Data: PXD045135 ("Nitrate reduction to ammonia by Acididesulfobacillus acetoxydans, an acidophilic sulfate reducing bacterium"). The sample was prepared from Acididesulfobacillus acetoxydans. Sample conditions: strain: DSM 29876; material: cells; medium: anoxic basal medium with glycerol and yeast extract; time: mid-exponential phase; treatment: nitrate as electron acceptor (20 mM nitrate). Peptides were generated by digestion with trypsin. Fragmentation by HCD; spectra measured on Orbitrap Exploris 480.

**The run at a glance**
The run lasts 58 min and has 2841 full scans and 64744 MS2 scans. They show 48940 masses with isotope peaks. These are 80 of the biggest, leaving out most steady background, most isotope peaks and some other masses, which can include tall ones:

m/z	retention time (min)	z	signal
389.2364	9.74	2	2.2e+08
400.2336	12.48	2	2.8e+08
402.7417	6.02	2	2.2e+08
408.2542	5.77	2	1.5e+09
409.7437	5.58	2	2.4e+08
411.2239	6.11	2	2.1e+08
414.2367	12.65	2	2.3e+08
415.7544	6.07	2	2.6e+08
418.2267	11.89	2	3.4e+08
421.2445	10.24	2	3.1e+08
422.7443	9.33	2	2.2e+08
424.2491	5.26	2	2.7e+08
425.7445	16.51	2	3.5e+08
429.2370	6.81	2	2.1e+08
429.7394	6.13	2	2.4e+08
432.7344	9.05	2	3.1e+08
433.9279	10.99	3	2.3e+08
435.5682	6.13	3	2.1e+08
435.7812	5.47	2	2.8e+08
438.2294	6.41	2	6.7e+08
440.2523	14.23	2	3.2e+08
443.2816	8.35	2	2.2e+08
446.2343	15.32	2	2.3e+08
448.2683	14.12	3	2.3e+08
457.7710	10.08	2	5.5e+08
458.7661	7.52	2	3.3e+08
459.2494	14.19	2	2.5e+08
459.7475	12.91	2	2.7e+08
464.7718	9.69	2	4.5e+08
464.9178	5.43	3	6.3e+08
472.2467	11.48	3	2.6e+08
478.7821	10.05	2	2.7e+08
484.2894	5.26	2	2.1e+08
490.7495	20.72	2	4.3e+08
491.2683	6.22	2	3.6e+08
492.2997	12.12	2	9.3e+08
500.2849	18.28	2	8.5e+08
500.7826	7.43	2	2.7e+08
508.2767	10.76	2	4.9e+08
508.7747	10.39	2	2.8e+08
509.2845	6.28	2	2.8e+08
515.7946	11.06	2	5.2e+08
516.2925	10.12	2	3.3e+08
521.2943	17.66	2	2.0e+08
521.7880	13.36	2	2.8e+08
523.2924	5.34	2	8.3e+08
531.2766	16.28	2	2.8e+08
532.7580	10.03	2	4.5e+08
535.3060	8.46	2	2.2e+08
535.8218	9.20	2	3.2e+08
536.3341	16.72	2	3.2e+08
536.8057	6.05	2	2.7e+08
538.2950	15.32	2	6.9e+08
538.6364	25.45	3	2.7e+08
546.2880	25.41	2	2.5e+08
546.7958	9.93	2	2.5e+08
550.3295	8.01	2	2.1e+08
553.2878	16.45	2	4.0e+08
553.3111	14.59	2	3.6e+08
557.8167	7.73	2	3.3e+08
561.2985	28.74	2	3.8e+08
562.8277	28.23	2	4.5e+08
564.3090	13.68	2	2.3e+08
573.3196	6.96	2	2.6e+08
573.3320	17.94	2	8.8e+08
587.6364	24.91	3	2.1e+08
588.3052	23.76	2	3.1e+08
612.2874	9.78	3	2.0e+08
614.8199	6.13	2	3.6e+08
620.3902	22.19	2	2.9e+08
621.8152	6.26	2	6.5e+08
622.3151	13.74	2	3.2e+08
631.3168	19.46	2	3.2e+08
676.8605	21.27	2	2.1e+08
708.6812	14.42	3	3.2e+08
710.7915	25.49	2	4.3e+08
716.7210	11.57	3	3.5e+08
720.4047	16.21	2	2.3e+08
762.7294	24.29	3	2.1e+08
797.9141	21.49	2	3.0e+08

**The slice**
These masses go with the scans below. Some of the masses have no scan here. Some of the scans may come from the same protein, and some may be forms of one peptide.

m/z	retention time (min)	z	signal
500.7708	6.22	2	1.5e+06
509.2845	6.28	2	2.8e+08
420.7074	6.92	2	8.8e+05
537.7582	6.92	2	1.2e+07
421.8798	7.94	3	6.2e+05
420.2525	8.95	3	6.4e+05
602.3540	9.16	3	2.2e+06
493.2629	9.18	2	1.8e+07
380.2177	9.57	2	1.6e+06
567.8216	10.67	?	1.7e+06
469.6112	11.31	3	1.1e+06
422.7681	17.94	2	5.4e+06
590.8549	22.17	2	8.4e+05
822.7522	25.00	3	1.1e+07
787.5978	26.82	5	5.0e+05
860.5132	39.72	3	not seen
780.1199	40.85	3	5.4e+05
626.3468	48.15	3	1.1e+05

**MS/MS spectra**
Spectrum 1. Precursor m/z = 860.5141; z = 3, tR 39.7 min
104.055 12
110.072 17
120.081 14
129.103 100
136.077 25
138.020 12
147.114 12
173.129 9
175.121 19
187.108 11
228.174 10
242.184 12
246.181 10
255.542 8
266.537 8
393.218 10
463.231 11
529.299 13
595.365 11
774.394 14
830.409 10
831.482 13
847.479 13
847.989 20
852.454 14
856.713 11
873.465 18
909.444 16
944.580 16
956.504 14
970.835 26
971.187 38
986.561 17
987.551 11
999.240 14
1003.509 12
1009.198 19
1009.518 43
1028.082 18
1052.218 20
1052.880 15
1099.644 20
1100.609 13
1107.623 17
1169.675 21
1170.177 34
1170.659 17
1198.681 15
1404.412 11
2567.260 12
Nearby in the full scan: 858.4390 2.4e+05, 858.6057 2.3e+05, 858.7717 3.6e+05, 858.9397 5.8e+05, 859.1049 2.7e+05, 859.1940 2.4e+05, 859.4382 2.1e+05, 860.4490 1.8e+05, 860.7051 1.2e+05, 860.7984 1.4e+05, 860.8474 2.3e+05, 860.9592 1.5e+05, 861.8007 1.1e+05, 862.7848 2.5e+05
Fragment assignments:
- 129.103: y1-H2O
- 147.114: y1
- 173.129: y3++
- 242.184: b2
- 246.181: y2
- 774.394: y7
- 873.465: y8
- 986.561: y9
- 1099.644: y10
- 1107.623: b11-NH3
- 1169.675: y22++
- 1170.177: y22++ 13C
- 1198.681: y11
Matches: {"LKANVGDIVTIEKVLLVEQDGVVK": "90%"}

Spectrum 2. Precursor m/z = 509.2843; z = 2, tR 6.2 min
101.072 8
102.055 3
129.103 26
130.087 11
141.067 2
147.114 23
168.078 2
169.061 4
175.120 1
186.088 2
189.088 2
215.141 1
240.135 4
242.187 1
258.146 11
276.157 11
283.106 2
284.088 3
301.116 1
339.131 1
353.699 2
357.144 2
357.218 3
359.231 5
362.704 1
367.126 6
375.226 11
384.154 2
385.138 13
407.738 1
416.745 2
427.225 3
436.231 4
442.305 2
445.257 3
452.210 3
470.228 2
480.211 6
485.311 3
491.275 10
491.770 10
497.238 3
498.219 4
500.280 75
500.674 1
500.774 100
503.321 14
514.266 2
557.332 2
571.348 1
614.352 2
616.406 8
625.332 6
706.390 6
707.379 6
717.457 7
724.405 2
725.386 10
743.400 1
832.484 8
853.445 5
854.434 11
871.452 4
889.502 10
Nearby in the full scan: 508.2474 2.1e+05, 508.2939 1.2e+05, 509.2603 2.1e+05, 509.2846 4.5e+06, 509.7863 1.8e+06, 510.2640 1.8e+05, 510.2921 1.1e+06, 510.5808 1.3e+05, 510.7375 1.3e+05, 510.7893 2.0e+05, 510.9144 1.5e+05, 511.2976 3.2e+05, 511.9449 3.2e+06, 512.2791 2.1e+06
Fragment assignments:
- 101.072: a1
- 102.055: imm. E
- 129.103: y1-H2O
- 130.087: y1-NH3
- 147.114: y1
- 168.078: b2-H2O
- 169.061: b2-NH3
- 186.088: b2
- 215.141: int. TL
- 242.187: int. LK
- 258.146: y2-H2O
- 276.157: y2
- 283.106: b3-H2O
- 284.088: b3-NH3
- 301.116: b3
- 357.218: y3-H2O
- 359.231: y6++
- 362.704: b7-H2O++
- 375.226: y3
- 384.154: b4-H2O
- 385.138: b4-NH3
- 407.738: y7-H2O++
- 416.745: y7++
- 427.225: b8-H2O++
- 436.231: b8++
- 442.305: int. TLKV
- 445.257: y8++
- 485.311: y4-H2O
- 497.238: b5-H2O
- 498.219: b5-NH3
- 500.280: parent-H2O++
- 500.774: parent-NH3++
- 503.321: y4
- 616.406: y5
- 625.332: b6-H2O
- 717.457: y6
- 724.405: b7-H2O
- 725.386: b7-NH3
- 832.484: y7
- 853.445: b8-H2O
- 854.434: b8-NH3
- 871.452: b8
- 889.502: y8
Matches: {"QGDTLKVEK": "99%"}

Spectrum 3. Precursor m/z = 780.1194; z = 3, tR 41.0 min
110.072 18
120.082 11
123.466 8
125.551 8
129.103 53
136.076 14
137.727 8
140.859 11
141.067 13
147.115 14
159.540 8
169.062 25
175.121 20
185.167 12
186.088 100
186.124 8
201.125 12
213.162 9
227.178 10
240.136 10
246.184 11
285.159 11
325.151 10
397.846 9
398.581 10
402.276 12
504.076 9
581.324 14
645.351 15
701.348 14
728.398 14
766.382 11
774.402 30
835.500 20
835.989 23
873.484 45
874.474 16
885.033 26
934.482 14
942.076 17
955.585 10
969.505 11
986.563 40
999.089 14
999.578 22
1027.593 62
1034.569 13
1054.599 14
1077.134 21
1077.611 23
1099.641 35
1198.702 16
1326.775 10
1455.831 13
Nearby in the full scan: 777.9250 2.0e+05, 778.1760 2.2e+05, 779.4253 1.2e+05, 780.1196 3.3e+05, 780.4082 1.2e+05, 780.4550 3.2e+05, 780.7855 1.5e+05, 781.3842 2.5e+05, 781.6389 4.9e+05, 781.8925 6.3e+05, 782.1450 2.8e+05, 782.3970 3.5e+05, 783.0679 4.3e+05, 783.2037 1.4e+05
Against scan 1, the neutral mass is about 241.18 Da lighter. Shared peaks include that scan's y1, y2, y7, y8, y9, y10 and y11.
Fragment assignments:
- 129.103: y1-H2O
- 147.115: y1
- 169.062: b2-NH3
- 185.167: int. IV-CO
- 186.088: b2
- 201.125: int. VT
- 213.162: int. IV
- 227.178: int. LL
- 246.184: y2
- 285.159: b3
- 325.151: b4-NH3
- 402.276: y4
- 645.351: y6
- 774.402: y7
- 835.500: y15++
- 873.484: y8
- 885.033: y16++
- 986.563: y9
- 999.089: y18++
- 1027.593: y19++
- 1077.134: y20++
- 1099.641: y10
- 1198.702: y11
- 1326.775: y12
- 1455.831: y13
Matches: {"ANVGDIVTIEKVLLVEQDGVVK": "99%"}

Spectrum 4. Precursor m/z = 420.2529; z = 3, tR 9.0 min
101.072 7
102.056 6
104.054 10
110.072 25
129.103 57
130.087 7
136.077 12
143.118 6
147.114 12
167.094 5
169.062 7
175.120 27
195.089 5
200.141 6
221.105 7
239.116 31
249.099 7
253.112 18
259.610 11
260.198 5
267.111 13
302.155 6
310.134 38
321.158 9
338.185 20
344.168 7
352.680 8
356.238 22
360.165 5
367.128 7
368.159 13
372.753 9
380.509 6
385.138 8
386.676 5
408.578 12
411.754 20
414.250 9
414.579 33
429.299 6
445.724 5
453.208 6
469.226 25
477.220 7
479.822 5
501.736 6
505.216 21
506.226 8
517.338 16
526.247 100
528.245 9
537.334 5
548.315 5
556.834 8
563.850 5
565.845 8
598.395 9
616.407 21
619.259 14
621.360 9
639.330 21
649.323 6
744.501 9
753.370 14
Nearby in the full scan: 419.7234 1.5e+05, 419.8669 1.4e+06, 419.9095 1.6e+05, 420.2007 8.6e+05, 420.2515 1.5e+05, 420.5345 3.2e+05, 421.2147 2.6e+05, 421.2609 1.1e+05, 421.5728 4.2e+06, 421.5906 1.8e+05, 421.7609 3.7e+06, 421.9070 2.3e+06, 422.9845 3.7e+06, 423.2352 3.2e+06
Compared with scan 2, this peptide measures about 241.18 Da heavier. Recurring here: scan 2's y1. Moved by the same mass, divided by the ion's charge: that scan's y2 to 517.338 (y4 here), y3 to 616.407 (y5 here), y4 to 744.501 (y6 here), y6++ to 479.822 (y8++ here), y7++ to 537.334 (y9++ here).
Fragment assignments:
- 101.072: a1
- 102.056: imm. E
- 129.103: y1-H2O
- 130.087: y1-NH3
- 147.114: y1
- 169.062: b2-NH3
- 260.198: y2
- 372.753: y6++
- 385.138: b4-NH3
- 414.250: parent-H2O+++
- 414.579: parent-NH3+++
- 429.299: y7++
- 479.822: y8++
- 517.338: y4
- 537.334: y9++
- 556.834: y10-H2O++
- 565.845: y10++
- 598.395: y5-H2O
- 616.407: y5
- 744.501: y6
Matches: {"QGDTLKVEKLK": "99%"}
Further peaks fit a co-eluting peptide: THEHNLGMYR (3+, m/z 419.87): y1 175.120, b2 239.116, y2 338.185, b3 368.159, y3 469.226, b4 505.216, y4 526.247, b5 619.259, y5 639.330, y6 753.370

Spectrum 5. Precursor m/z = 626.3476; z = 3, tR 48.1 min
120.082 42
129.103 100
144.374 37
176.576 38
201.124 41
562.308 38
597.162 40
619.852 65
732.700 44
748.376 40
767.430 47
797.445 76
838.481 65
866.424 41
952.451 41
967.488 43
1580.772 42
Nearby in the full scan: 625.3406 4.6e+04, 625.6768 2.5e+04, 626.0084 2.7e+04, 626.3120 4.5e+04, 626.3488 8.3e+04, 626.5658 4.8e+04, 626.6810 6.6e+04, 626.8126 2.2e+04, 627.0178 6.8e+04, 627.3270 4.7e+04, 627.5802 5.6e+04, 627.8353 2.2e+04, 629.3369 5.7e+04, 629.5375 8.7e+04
Fragment assignments:
- 120.082: imm. F
- 767.430: y6
- 797.445: b7
- 967.488: y8
Matches: {"TLKEDPLIEAFGQLFR": "60%"}

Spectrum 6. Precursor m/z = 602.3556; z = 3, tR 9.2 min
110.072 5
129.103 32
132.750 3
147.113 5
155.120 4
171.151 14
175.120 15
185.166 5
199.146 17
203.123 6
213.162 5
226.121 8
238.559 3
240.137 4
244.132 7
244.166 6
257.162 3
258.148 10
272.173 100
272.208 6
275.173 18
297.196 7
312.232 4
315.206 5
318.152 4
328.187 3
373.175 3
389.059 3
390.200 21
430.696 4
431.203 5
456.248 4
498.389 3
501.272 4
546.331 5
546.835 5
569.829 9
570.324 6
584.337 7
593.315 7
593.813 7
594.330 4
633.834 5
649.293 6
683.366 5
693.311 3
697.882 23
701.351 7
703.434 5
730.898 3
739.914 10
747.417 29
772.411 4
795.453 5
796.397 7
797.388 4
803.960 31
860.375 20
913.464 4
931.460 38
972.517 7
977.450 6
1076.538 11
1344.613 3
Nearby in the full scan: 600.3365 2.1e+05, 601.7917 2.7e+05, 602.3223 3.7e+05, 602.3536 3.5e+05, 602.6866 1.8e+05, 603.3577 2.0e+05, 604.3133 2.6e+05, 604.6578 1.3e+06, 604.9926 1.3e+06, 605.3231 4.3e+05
Fragment assignments: nothing assigned
Matches: not identified

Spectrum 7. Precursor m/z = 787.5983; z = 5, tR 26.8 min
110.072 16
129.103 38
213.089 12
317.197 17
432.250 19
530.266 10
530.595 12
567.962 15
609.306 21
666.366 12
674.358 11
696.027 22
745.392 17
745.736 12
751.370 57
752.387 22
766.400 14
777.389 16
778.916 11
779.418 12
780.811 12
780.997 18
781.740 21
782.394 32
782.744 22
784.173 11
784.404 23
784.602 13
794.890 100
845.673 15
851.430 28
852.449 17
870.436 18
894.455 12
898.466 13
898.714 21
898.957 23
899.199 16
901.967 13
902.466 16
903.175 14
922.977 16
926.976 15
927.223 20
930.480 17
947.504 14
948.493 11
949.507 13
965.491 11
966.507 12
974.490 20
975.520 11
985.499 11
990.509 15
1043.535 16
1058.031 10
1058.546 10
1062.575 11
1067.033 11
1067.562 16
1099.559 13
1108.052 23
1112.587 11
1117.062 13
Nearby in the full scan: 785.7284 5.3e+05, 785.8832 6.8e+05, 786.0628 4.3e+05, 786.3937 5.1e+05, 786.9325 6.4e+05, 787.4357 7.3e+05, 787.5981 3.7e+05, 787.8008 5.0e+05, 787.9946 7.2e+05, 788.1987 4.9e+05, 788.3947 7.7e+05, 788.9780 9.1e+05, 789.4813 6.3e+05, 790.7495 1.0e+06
Fragment assignments:
- 110.072: imm. H
- 213.089: b2-H2O
- 317.197: y3
- 530.266: y14+++
- 530.595: y14+++ 13C
- 567.962: y15+++
- 609.306: y10++
- 751.370: y13++
- 778.916: b14-H2O++
- 779.418: b14-H2O++ 13C
- 782.744: b22+++
- 794.890: y14++
- 851.430: y15++
- 901.967: y16++
- 902.466: y16++ 13C
- 930.480: b17++
- 947.504: b9-H2O
- 948.493: b9-NH3
- 965.491: y18-NH3++
- 985.499: b18-H2O++
- 990.509: y27+++
- 1058.031: b20-NH3++
- 1062.575: b10
- 1108.052: b21-H2O++
- 1117.062: b21++
Matches: {"ETILVNHSAPFIDHPSTQSGTLSGNIFHRDMVDAAR": "90%"}

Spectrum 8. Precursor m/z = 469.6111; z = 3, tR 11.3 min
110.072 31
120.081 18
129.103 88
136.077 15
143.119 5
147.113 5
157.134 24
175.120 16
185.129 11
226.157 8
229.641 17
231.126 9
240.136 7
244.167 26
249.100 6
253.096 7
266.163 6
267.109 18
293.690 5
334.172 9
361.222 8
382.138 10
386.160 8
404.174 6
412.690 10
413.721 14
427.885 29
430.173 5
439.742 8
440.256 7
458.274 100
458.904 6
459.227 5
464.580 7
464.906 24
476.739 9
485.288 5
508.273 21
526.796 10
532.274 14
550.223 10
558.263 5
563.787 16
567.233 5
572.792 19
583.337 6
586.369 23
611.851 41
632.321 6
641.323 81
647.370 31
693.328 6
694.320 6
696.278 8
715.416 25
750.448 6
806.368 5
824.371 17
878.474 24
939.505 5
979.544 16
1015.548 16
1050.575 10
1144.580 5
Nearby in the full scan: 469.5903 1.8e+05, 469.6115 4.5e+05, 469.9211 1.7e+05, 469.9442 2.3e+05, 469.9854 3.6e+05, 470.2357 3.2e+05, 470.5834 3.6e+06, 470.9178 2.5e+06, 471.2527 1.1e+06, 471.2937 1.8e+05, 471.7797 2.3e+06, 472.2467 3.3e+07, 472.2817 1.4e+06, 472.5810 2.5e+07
Fragment assignments:
- 110.072: imm. H
- 129.103: y1-H2O
- 147.113: y1
- 157.134: a2
- 185.129: b2
- 226.157: y2-H2O
- 244.167: y2
- 526.796: y9++
- 583.337: y10++
- 611.851: y11++
- 647.370: y12++
- 939.505: y8
Matches: {"LAGILTTRAEHPK": "99%"}
Further peaks fit a co-eluting peptide: KHEHYEKPSVR (3+, m/z 470.58): y1 175.120, b2 266.163, y3 361.222, y4 458.274, y5 586.369, y6 715.416, b6 824.371, y7 878.474, y9 1144.580

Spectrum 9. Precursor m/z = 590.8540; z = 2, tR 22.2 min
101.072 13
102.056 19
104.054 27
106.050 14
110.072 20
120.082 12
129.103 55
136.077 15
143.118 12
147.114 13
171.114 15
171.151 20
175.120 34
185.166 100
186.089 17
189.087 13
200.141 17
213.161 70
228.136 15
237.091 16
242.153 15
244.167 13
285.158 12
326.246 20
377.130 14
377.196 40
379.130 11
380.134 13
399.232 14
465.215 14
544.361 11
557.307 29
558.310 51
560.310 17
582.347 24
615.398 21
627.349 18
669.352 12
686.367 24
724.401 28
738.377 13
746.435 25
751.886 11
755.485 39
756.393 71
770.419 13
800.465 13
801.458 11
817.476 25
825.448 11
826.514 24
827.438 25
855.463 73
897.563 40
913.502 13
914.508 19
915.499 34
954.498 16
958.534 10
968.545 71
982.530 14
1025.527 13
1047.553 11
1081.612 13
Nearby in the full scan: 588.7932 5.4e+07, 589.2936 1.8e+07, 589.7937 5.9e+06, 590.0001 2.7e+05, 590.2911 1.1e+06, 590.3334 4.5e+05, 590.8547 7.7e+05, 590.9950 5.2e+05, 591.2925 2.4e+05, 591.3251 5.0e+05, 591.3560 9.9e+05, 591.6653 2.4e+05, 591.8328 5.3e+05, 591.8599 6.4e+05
Fragment assignments:
- 101.072: imm. Q
- 102.056: imm. E
- 129.103: y1-H2O
- 147.114: y1
- 185.166: a2
- 213.161: b2
- 326.246: b3
- 627.349: y6
- 738.377: y7-H2O
- 756.393: y7
- 855.463: y8
- 968.545: y9
Matches: {"VLLVEQD(-18.01)GVVK": "75%", "VLLVE(-18.01)QDGVVK": "10%"}
The peaks do not settle the modification site.

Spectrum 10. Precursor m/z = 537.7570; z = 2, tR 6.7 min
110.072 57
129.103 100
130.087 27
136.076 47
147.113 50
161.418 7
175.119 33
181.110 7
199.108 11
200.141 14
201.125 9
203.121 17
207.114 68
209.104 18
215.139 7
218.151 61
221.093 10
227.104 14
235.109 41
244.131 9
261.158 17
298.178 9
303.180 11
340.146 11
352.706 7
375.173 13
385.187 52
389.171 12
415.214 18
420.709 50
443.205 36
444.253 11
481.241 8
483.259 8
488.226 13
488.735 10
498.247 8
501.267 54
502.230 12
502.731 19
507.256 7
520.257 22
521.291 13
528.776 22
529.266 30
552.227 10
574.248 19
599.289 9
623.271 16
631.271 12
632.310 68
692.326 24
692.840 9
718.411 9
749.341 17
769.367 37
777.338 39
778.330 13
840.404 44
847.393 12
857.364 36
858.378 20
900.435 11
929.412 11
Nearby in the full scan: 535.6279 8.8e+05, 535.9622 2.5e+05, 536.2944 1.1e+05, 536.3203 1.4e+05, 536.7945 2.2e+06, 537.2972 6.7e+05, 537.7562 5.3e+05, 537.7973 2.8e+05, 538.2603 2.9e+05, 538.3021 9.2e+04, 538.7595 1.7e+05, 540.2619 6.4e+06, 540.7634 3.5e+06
Fragment assignments:
- 110.072: imm. H
- 129.103: y1-H2O
- 130.087: y1-NH3
- 136.076: imm. Y
- 147.113: y1
- 181.110: int. AH-CO
- 199.108: int. PE-CO
- 200.141: y2-H2O
- 201.125: y2-NH3
- 207.114: a2
- 209.104: int. AH
- 218.151: y2
- 227.104: int. PE
- 235.109: b2
- 340.146: int. AHM
- 385.187: y7++
- 415.214: a4
- 420.709: y8++
- 443.205: b4
- 444.253: y4
- 483.259: y5-H2O
- 501.267: y5
- 502.230: y9++
- 574.248: b5
- 631.271: b6
- 632.310: y6
- 769.367: y7
- 840.404: y8
- 857.364: b8
Matches: {"AYAHMGPEAK": "99%"}

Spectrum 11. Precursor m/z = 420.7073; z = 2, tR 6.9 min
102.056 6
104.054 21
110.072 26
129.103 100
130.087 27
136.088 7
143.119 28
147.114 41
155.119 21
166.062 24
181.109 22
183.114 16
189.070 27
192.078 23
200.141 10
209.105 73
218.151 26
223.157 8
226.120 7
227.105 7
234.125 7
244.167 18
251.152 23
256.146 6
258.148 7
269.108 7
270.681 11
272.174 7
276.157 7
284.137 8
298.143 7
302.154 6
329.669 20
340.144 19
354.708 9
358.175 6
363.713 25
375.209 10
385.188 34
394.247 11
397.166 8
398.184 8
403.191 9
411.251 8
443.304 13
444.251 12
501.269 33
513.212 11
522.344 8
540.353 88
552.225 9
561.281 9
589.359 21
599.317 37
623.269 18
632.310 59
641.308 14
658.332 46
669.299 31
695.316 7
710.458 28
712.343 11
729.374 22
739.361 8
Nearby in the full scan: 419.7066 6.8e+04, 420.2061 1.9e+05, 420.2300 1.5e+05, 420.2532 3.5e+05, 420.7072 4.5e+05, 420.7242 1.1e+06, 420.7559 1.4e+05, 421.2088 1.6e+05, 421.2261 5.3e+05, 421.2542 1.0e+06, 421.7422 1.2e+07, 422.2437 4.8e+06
Relative to scan 10, the neutral mass is about 234.10 Da lighter. The two peak together, so the shorter may have broken off the longer in the ion source. The peaks in common include that scan's y1, y2, y4, y5, y6 and y7++. Shifted by that mass: scan 10's b4 to 209.105 (b2 here), b5 to 340.144 (b3 here), b6 to 397.166 (b4 here), b8 to 623.269 (b6 here).
Fragment assignments:
- 102.056: imm. E
- 104.054: imm. M
- 110.072: imm. H
- 129.103: y1-H2O
- 130.087: y1-NH3
- 147.114: y1
- 181.109: a2
- 200.141: y2-H2O
- 209.105: b2
- 218.151: y2
- 298.143: int. PEA
- 340.144: b3
- 385.188: y7++
- 397.166: b4
- 444.251: y4
- 501.269: y5
- 623.269: b6
- 632.310: y6
Matches: {"AHMGPEAK": "99%"}

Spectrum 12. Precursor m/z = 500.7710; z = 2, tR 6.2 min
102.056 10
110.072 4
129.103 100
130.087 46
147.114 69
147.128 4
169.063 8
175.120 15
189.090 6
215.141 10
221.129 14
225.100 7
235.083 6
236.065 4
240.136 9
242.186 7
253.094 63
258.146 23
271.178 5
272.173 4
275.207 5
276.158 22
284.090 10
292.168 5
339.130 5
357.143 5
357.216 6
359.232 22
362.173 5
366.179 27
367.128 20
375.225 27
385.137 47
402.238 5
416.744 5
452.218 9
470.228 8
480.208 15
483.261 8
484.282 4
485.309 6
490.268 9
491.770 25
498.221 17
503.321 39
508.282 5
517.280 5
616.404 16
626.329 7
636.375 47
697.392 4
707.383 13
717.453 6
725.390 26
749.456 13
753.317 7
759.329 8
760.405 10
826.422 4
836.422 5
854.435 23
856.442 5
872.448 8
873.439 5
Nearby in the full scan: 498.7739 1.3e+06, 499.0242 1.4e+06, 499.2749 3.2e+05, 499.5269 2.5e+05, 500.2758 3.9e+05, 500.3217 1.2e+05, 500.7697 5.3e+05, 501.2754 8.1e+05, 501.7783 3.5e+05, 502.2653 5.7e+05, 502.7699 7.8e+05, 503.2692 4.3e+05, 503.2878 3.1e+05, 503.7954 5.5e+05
Against scan 2, the neutral mass is about 17.03 Da lighter. Recurring here: that scan's y1, y2, y3, y4, y5, y6, y6++ and y7++. Moved by the same mass: scan 2's b2 to 169.063, b3 to 284.090, b8 to 854.435.
Fragment assignments:
- 102.056: imm. E
- 129.103: y1-H2O
- 130.087: y1-NH3
- 147.114: y1
- 169.063: b2
- 215.141: int. TL
- 242.186: int. LK
- 258.146: y2-H2O
- 276.158: y2
- 284.090: b3
- 357.143: a4
- 357.216: y3-H2O
- 359.232: y6++
- 367.128: b4-H2O
- 375.225: y3
- 385.137: b4
- 416.744: y7++
- 470.228: a5
- 480.208: b5-H2O
- 485.309: y4-H2O
- 491.770: parent-H2O++
- 498.221: b5
- 503.321: y4
- 616.404: y5
- 697.392: a7
- 707.383: b7-H2O
- 717.453: y6
- 725.390: b7
- 836.422: b8-H2O
- 854.435: b8
Matches: {"(-17.03)-QGDTLKVEK": "99%"}

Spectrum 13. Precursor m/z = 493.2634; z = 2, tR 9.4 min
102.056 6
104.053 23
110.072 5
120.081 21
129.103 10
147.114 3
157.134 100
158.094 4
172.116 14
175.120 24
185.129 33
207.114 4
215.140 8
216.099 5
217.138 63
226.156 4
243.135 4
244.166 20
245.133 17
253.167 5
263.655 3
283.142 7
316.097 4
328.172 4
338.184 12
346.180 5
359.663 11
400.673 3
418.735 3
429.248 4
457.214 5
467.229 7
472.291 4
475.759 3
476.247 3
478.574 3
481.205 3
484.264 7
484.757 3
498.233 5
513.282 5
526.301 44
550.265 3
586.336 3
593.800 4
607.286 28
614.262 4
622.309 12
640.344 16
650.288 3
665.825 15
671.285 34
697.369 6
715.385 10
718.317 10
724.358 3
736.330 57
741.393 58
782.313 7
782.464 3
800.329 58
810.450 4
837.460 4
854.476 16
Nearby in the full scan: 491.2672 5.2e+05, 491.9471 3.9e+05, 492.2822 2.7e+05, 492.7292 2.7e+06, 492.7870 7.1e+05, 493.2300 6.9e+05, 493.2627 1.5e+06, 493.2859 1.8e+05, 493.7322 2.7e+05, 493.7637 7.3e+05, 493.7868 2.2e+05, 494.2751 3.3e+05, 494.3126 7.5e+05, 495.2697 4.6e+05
Fragment assignments:
- 104.053: imm. M
- 129.103: y1-H2O
- 147.114: y1
- 217.138: a2
- 226.156: y2-H2O
- 244.166: y2
- 245.133: b2
- 263.655: y6++
- 283.142: int. PGGA
- 328.172: b3-H2O
- 346.180: b3
- 418.735: y9-H2O++
- 429.248: y5
- 526.301: y6
- 640.344: y7
- 741.393: y8
- 854.476: y9
Matches: {"MLTNPGGAPK": "99%"}
Further peaks fit a co-eluting peptide: ALEGM(+15.99)EYR (2+, m/z 492.73): y1 175.120, b2 185.129, y2 338.184, y3 467.229, y4 614.262, y5 671.285, y6 800.329

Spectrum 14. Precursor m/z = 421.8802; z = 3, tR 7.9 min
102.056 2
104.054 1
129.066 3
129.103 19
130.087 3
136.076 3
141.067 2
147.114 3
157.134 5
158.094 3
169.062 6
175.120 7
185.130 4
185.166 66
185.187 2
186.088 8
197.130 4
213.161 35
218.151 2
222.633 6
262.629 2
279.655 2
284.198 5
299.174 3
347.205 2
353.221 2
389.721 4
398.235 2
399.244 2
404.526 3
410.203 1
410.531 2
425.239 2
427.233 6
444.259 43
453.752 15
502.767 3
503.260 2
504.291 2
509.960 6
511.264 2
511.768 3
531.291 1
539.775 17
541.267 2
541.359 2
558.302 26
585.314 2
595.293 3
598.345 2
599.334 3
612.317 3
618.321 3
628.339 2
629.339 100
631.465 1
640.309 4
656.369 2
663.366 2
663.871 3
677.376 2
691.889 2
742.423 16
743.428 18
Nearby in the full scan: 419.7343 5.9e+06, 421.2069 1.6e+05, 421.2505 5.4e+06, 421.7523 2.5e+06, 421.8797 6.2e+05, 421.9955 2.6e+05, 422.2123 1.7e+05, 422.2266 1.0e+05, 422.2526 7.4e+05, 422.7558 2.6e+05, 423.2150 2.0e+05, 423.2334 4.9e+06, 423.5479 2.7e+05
Fragment assignments:
- 136.076: imm. Y
- 158.094: a2
- 169.062: b2-NH3
- 175.120: y1
- 186.088: b2
- 389.721: y7++
- 425.239: y8++
- 453.752: y9++
- 511.264: y10++
- 511.768: y10++ 13C
- 539.775: y11++
- 595.293: y12-NH3++
- 598.345: y6-NH3
Matches: {"GQGDGAYGGGLRR": "90%"}
Further peaks fit a co-eluting peptide: VLANPATR (2+, m/z 421.25): b2 213.161, b3 284.198, y3 347.205, y4 444.259, y5 558.302, y6 629.339, y7 742.423

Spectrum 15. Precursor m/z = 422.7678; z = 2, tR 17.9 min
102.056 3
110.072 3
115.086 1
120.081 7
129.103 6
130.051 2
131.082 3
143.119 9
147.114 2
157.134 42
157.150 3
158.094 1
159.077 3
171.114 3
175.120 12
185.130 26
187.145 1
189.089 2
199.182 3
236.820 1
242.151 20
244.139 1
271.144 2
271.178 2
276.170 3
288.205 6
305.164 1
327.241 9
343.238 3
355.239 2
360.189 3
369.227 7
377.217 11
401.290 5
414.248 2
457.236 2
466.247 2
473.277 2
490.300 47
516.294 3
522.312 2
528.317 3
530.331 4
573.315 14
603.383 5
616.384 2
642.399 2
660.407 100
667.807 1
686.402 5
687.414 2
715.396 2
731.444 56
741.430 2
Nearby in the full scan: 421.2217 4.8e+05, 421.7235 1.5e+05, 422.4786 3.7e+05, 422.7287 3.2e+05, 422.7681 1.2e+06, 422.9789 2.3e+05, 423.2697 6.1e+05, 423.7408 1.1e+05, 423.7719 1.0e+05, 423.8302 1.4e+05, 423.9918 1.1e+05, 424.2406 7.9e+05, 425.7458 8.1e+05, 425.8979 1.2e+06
Fragment assignments:
- 143.119: int. GI-CO
- 157.134: a2
- 158.094: y1-NH3
- 171.114: int. GI
- 175.120: y1
- 185.130: b2
- 242.151: b3
- 276.170: y2
- 327.241: a4
- 355.239: b4
- 360.189: y3-NH3
- 377.217: y3
- 473.277: y4-NH3
- 490.300: y4
- 603.383: y5
- 642.399: y6-H2O
- 660.407: y6
- 731.444: y7
Matches: {"LAGILTTR": "99%"}

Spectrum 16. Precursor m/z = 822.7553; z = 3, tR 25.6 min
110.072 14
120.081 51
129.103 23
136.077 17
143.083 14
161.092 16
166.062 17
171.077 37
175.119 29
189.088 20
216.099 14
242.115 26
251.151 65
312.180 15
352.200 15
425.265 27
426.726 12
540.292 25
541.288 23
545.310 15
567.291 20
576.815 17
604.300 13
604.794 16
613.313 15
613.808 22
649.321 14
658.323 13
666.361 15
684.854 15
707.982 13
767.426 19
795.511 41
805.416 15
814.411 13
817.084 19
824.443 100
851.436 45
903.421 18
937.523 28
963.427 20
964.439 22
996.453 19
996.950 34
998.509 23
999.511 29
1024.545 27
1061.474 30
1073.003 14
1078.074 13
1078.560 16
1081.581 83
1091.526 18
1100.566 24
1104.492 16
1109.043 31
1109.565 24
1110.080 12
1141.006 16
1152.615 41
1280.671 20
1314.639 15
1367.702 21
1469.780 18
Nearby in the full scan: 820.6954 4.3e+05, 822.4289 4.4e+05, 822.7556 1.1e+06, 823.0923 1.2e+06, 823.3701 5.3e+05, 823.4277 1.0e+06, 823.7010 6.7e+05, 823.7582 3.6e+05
Fragment assignments:
- 110.072: imm. H
- 120.081: imm. F
- 143.083: int. AA
- 161.092: int. TS-CO
- 171.077: int. TS-H2O
- 175.119: y1
- 189.088: int. TS
- 216.099: int. SQ
- 251.151: b2
- 312.180: y2
- 352.200: b3
- 425.265: y3
- 540.292: y4
- 541.288: y10++
- 567.291: b5
- 576.815: y11++
- 613.313: b12-H2O++
- 666.361: b6
- 767.426: y6
- 817.084: parent-NH3+++
- 824.443: y7
- 851.436: b8
- 937.523: y8
- 998.509: b9
- 1024.545: y9
- 1081.581: y10
- 1152.615: y11
- 1280.671: y13
- 1314.639: b13
- 1367.702: y14
Matches: {"LHTSQVNAFTSGAAGSLGNIDLHR": "99%"}

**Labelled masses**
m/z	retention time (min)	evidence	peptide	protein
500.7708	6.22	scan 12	(-17.03)-QGDTLKVEK	rplU
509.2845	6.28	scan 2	QGDTLKVEK	rplU
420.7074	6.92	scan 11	AHMGPEAK	Transcriptional regulator (A0A8S0WNG9)
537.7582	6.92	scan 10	AYAHMGPEAK	Transcriptional regulator (A0A8S0WNG9)
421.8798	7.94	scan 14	GQGDGAYGGGLRR	Conserved protein with an ATPase domain (A0A8S0X0G8)
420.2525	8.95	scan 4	QGDTLKVEKLK	rplU
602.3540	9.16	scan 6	unassigned	-
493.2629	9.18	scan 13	MLTNPGGAPK	Transcriptional regulator (A0A8S0WNG9)
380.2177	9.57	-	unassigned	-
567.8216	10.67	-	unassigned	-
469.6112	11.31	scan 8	LAGILTTRAEHPK	Transcriptional regulator (A0A8S0WNG9)
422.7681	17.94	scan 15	LAGILTTR	Transcriptional regulator (A0A8S0WNG9)
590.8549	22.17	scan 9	VLLVEQD(-18.01)GVVK (site uncertain)	rplU
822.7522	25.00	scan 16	LHTSQVNAFTSGAAGSLGNIDLHR	asparaginase (A0A8S0XBE9)
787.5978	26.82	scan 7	ETILVNHSAPFIDHPSTQSGTLSGNIFHRDMVDAAR	Transcriptional regulator (A0A8S0WNG9)
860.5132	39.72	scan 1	LKANVGDIVTIEKVLLVEQDGVVK	rplU
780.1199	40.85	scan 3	ANVGDIVTIEKVLLVEQDGVVK	rplU
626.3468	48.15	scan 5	TLKEDPLIEAFGQLFR (uncertain)	Conserved protein with an ATPase domain (A0A8S0X0G8), if the peptide is right

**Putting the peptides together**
- Scans 1, 2, 3, 4, 9 and 12: 5 peptides of Large ribosomal subunit protein bL21 (rplU, A0A8S0WKJ6). These scans cover residues 16-48 of its 103 residues.
- Scans 7, 8, 10, 11, 13 and 15: 6 peptides of Transcriptional regulator (DEACI_1937, A0A8S0WNG9). These scans cover residues 21-33, 191-226, 328-337 and 399-408 of its 424 residues.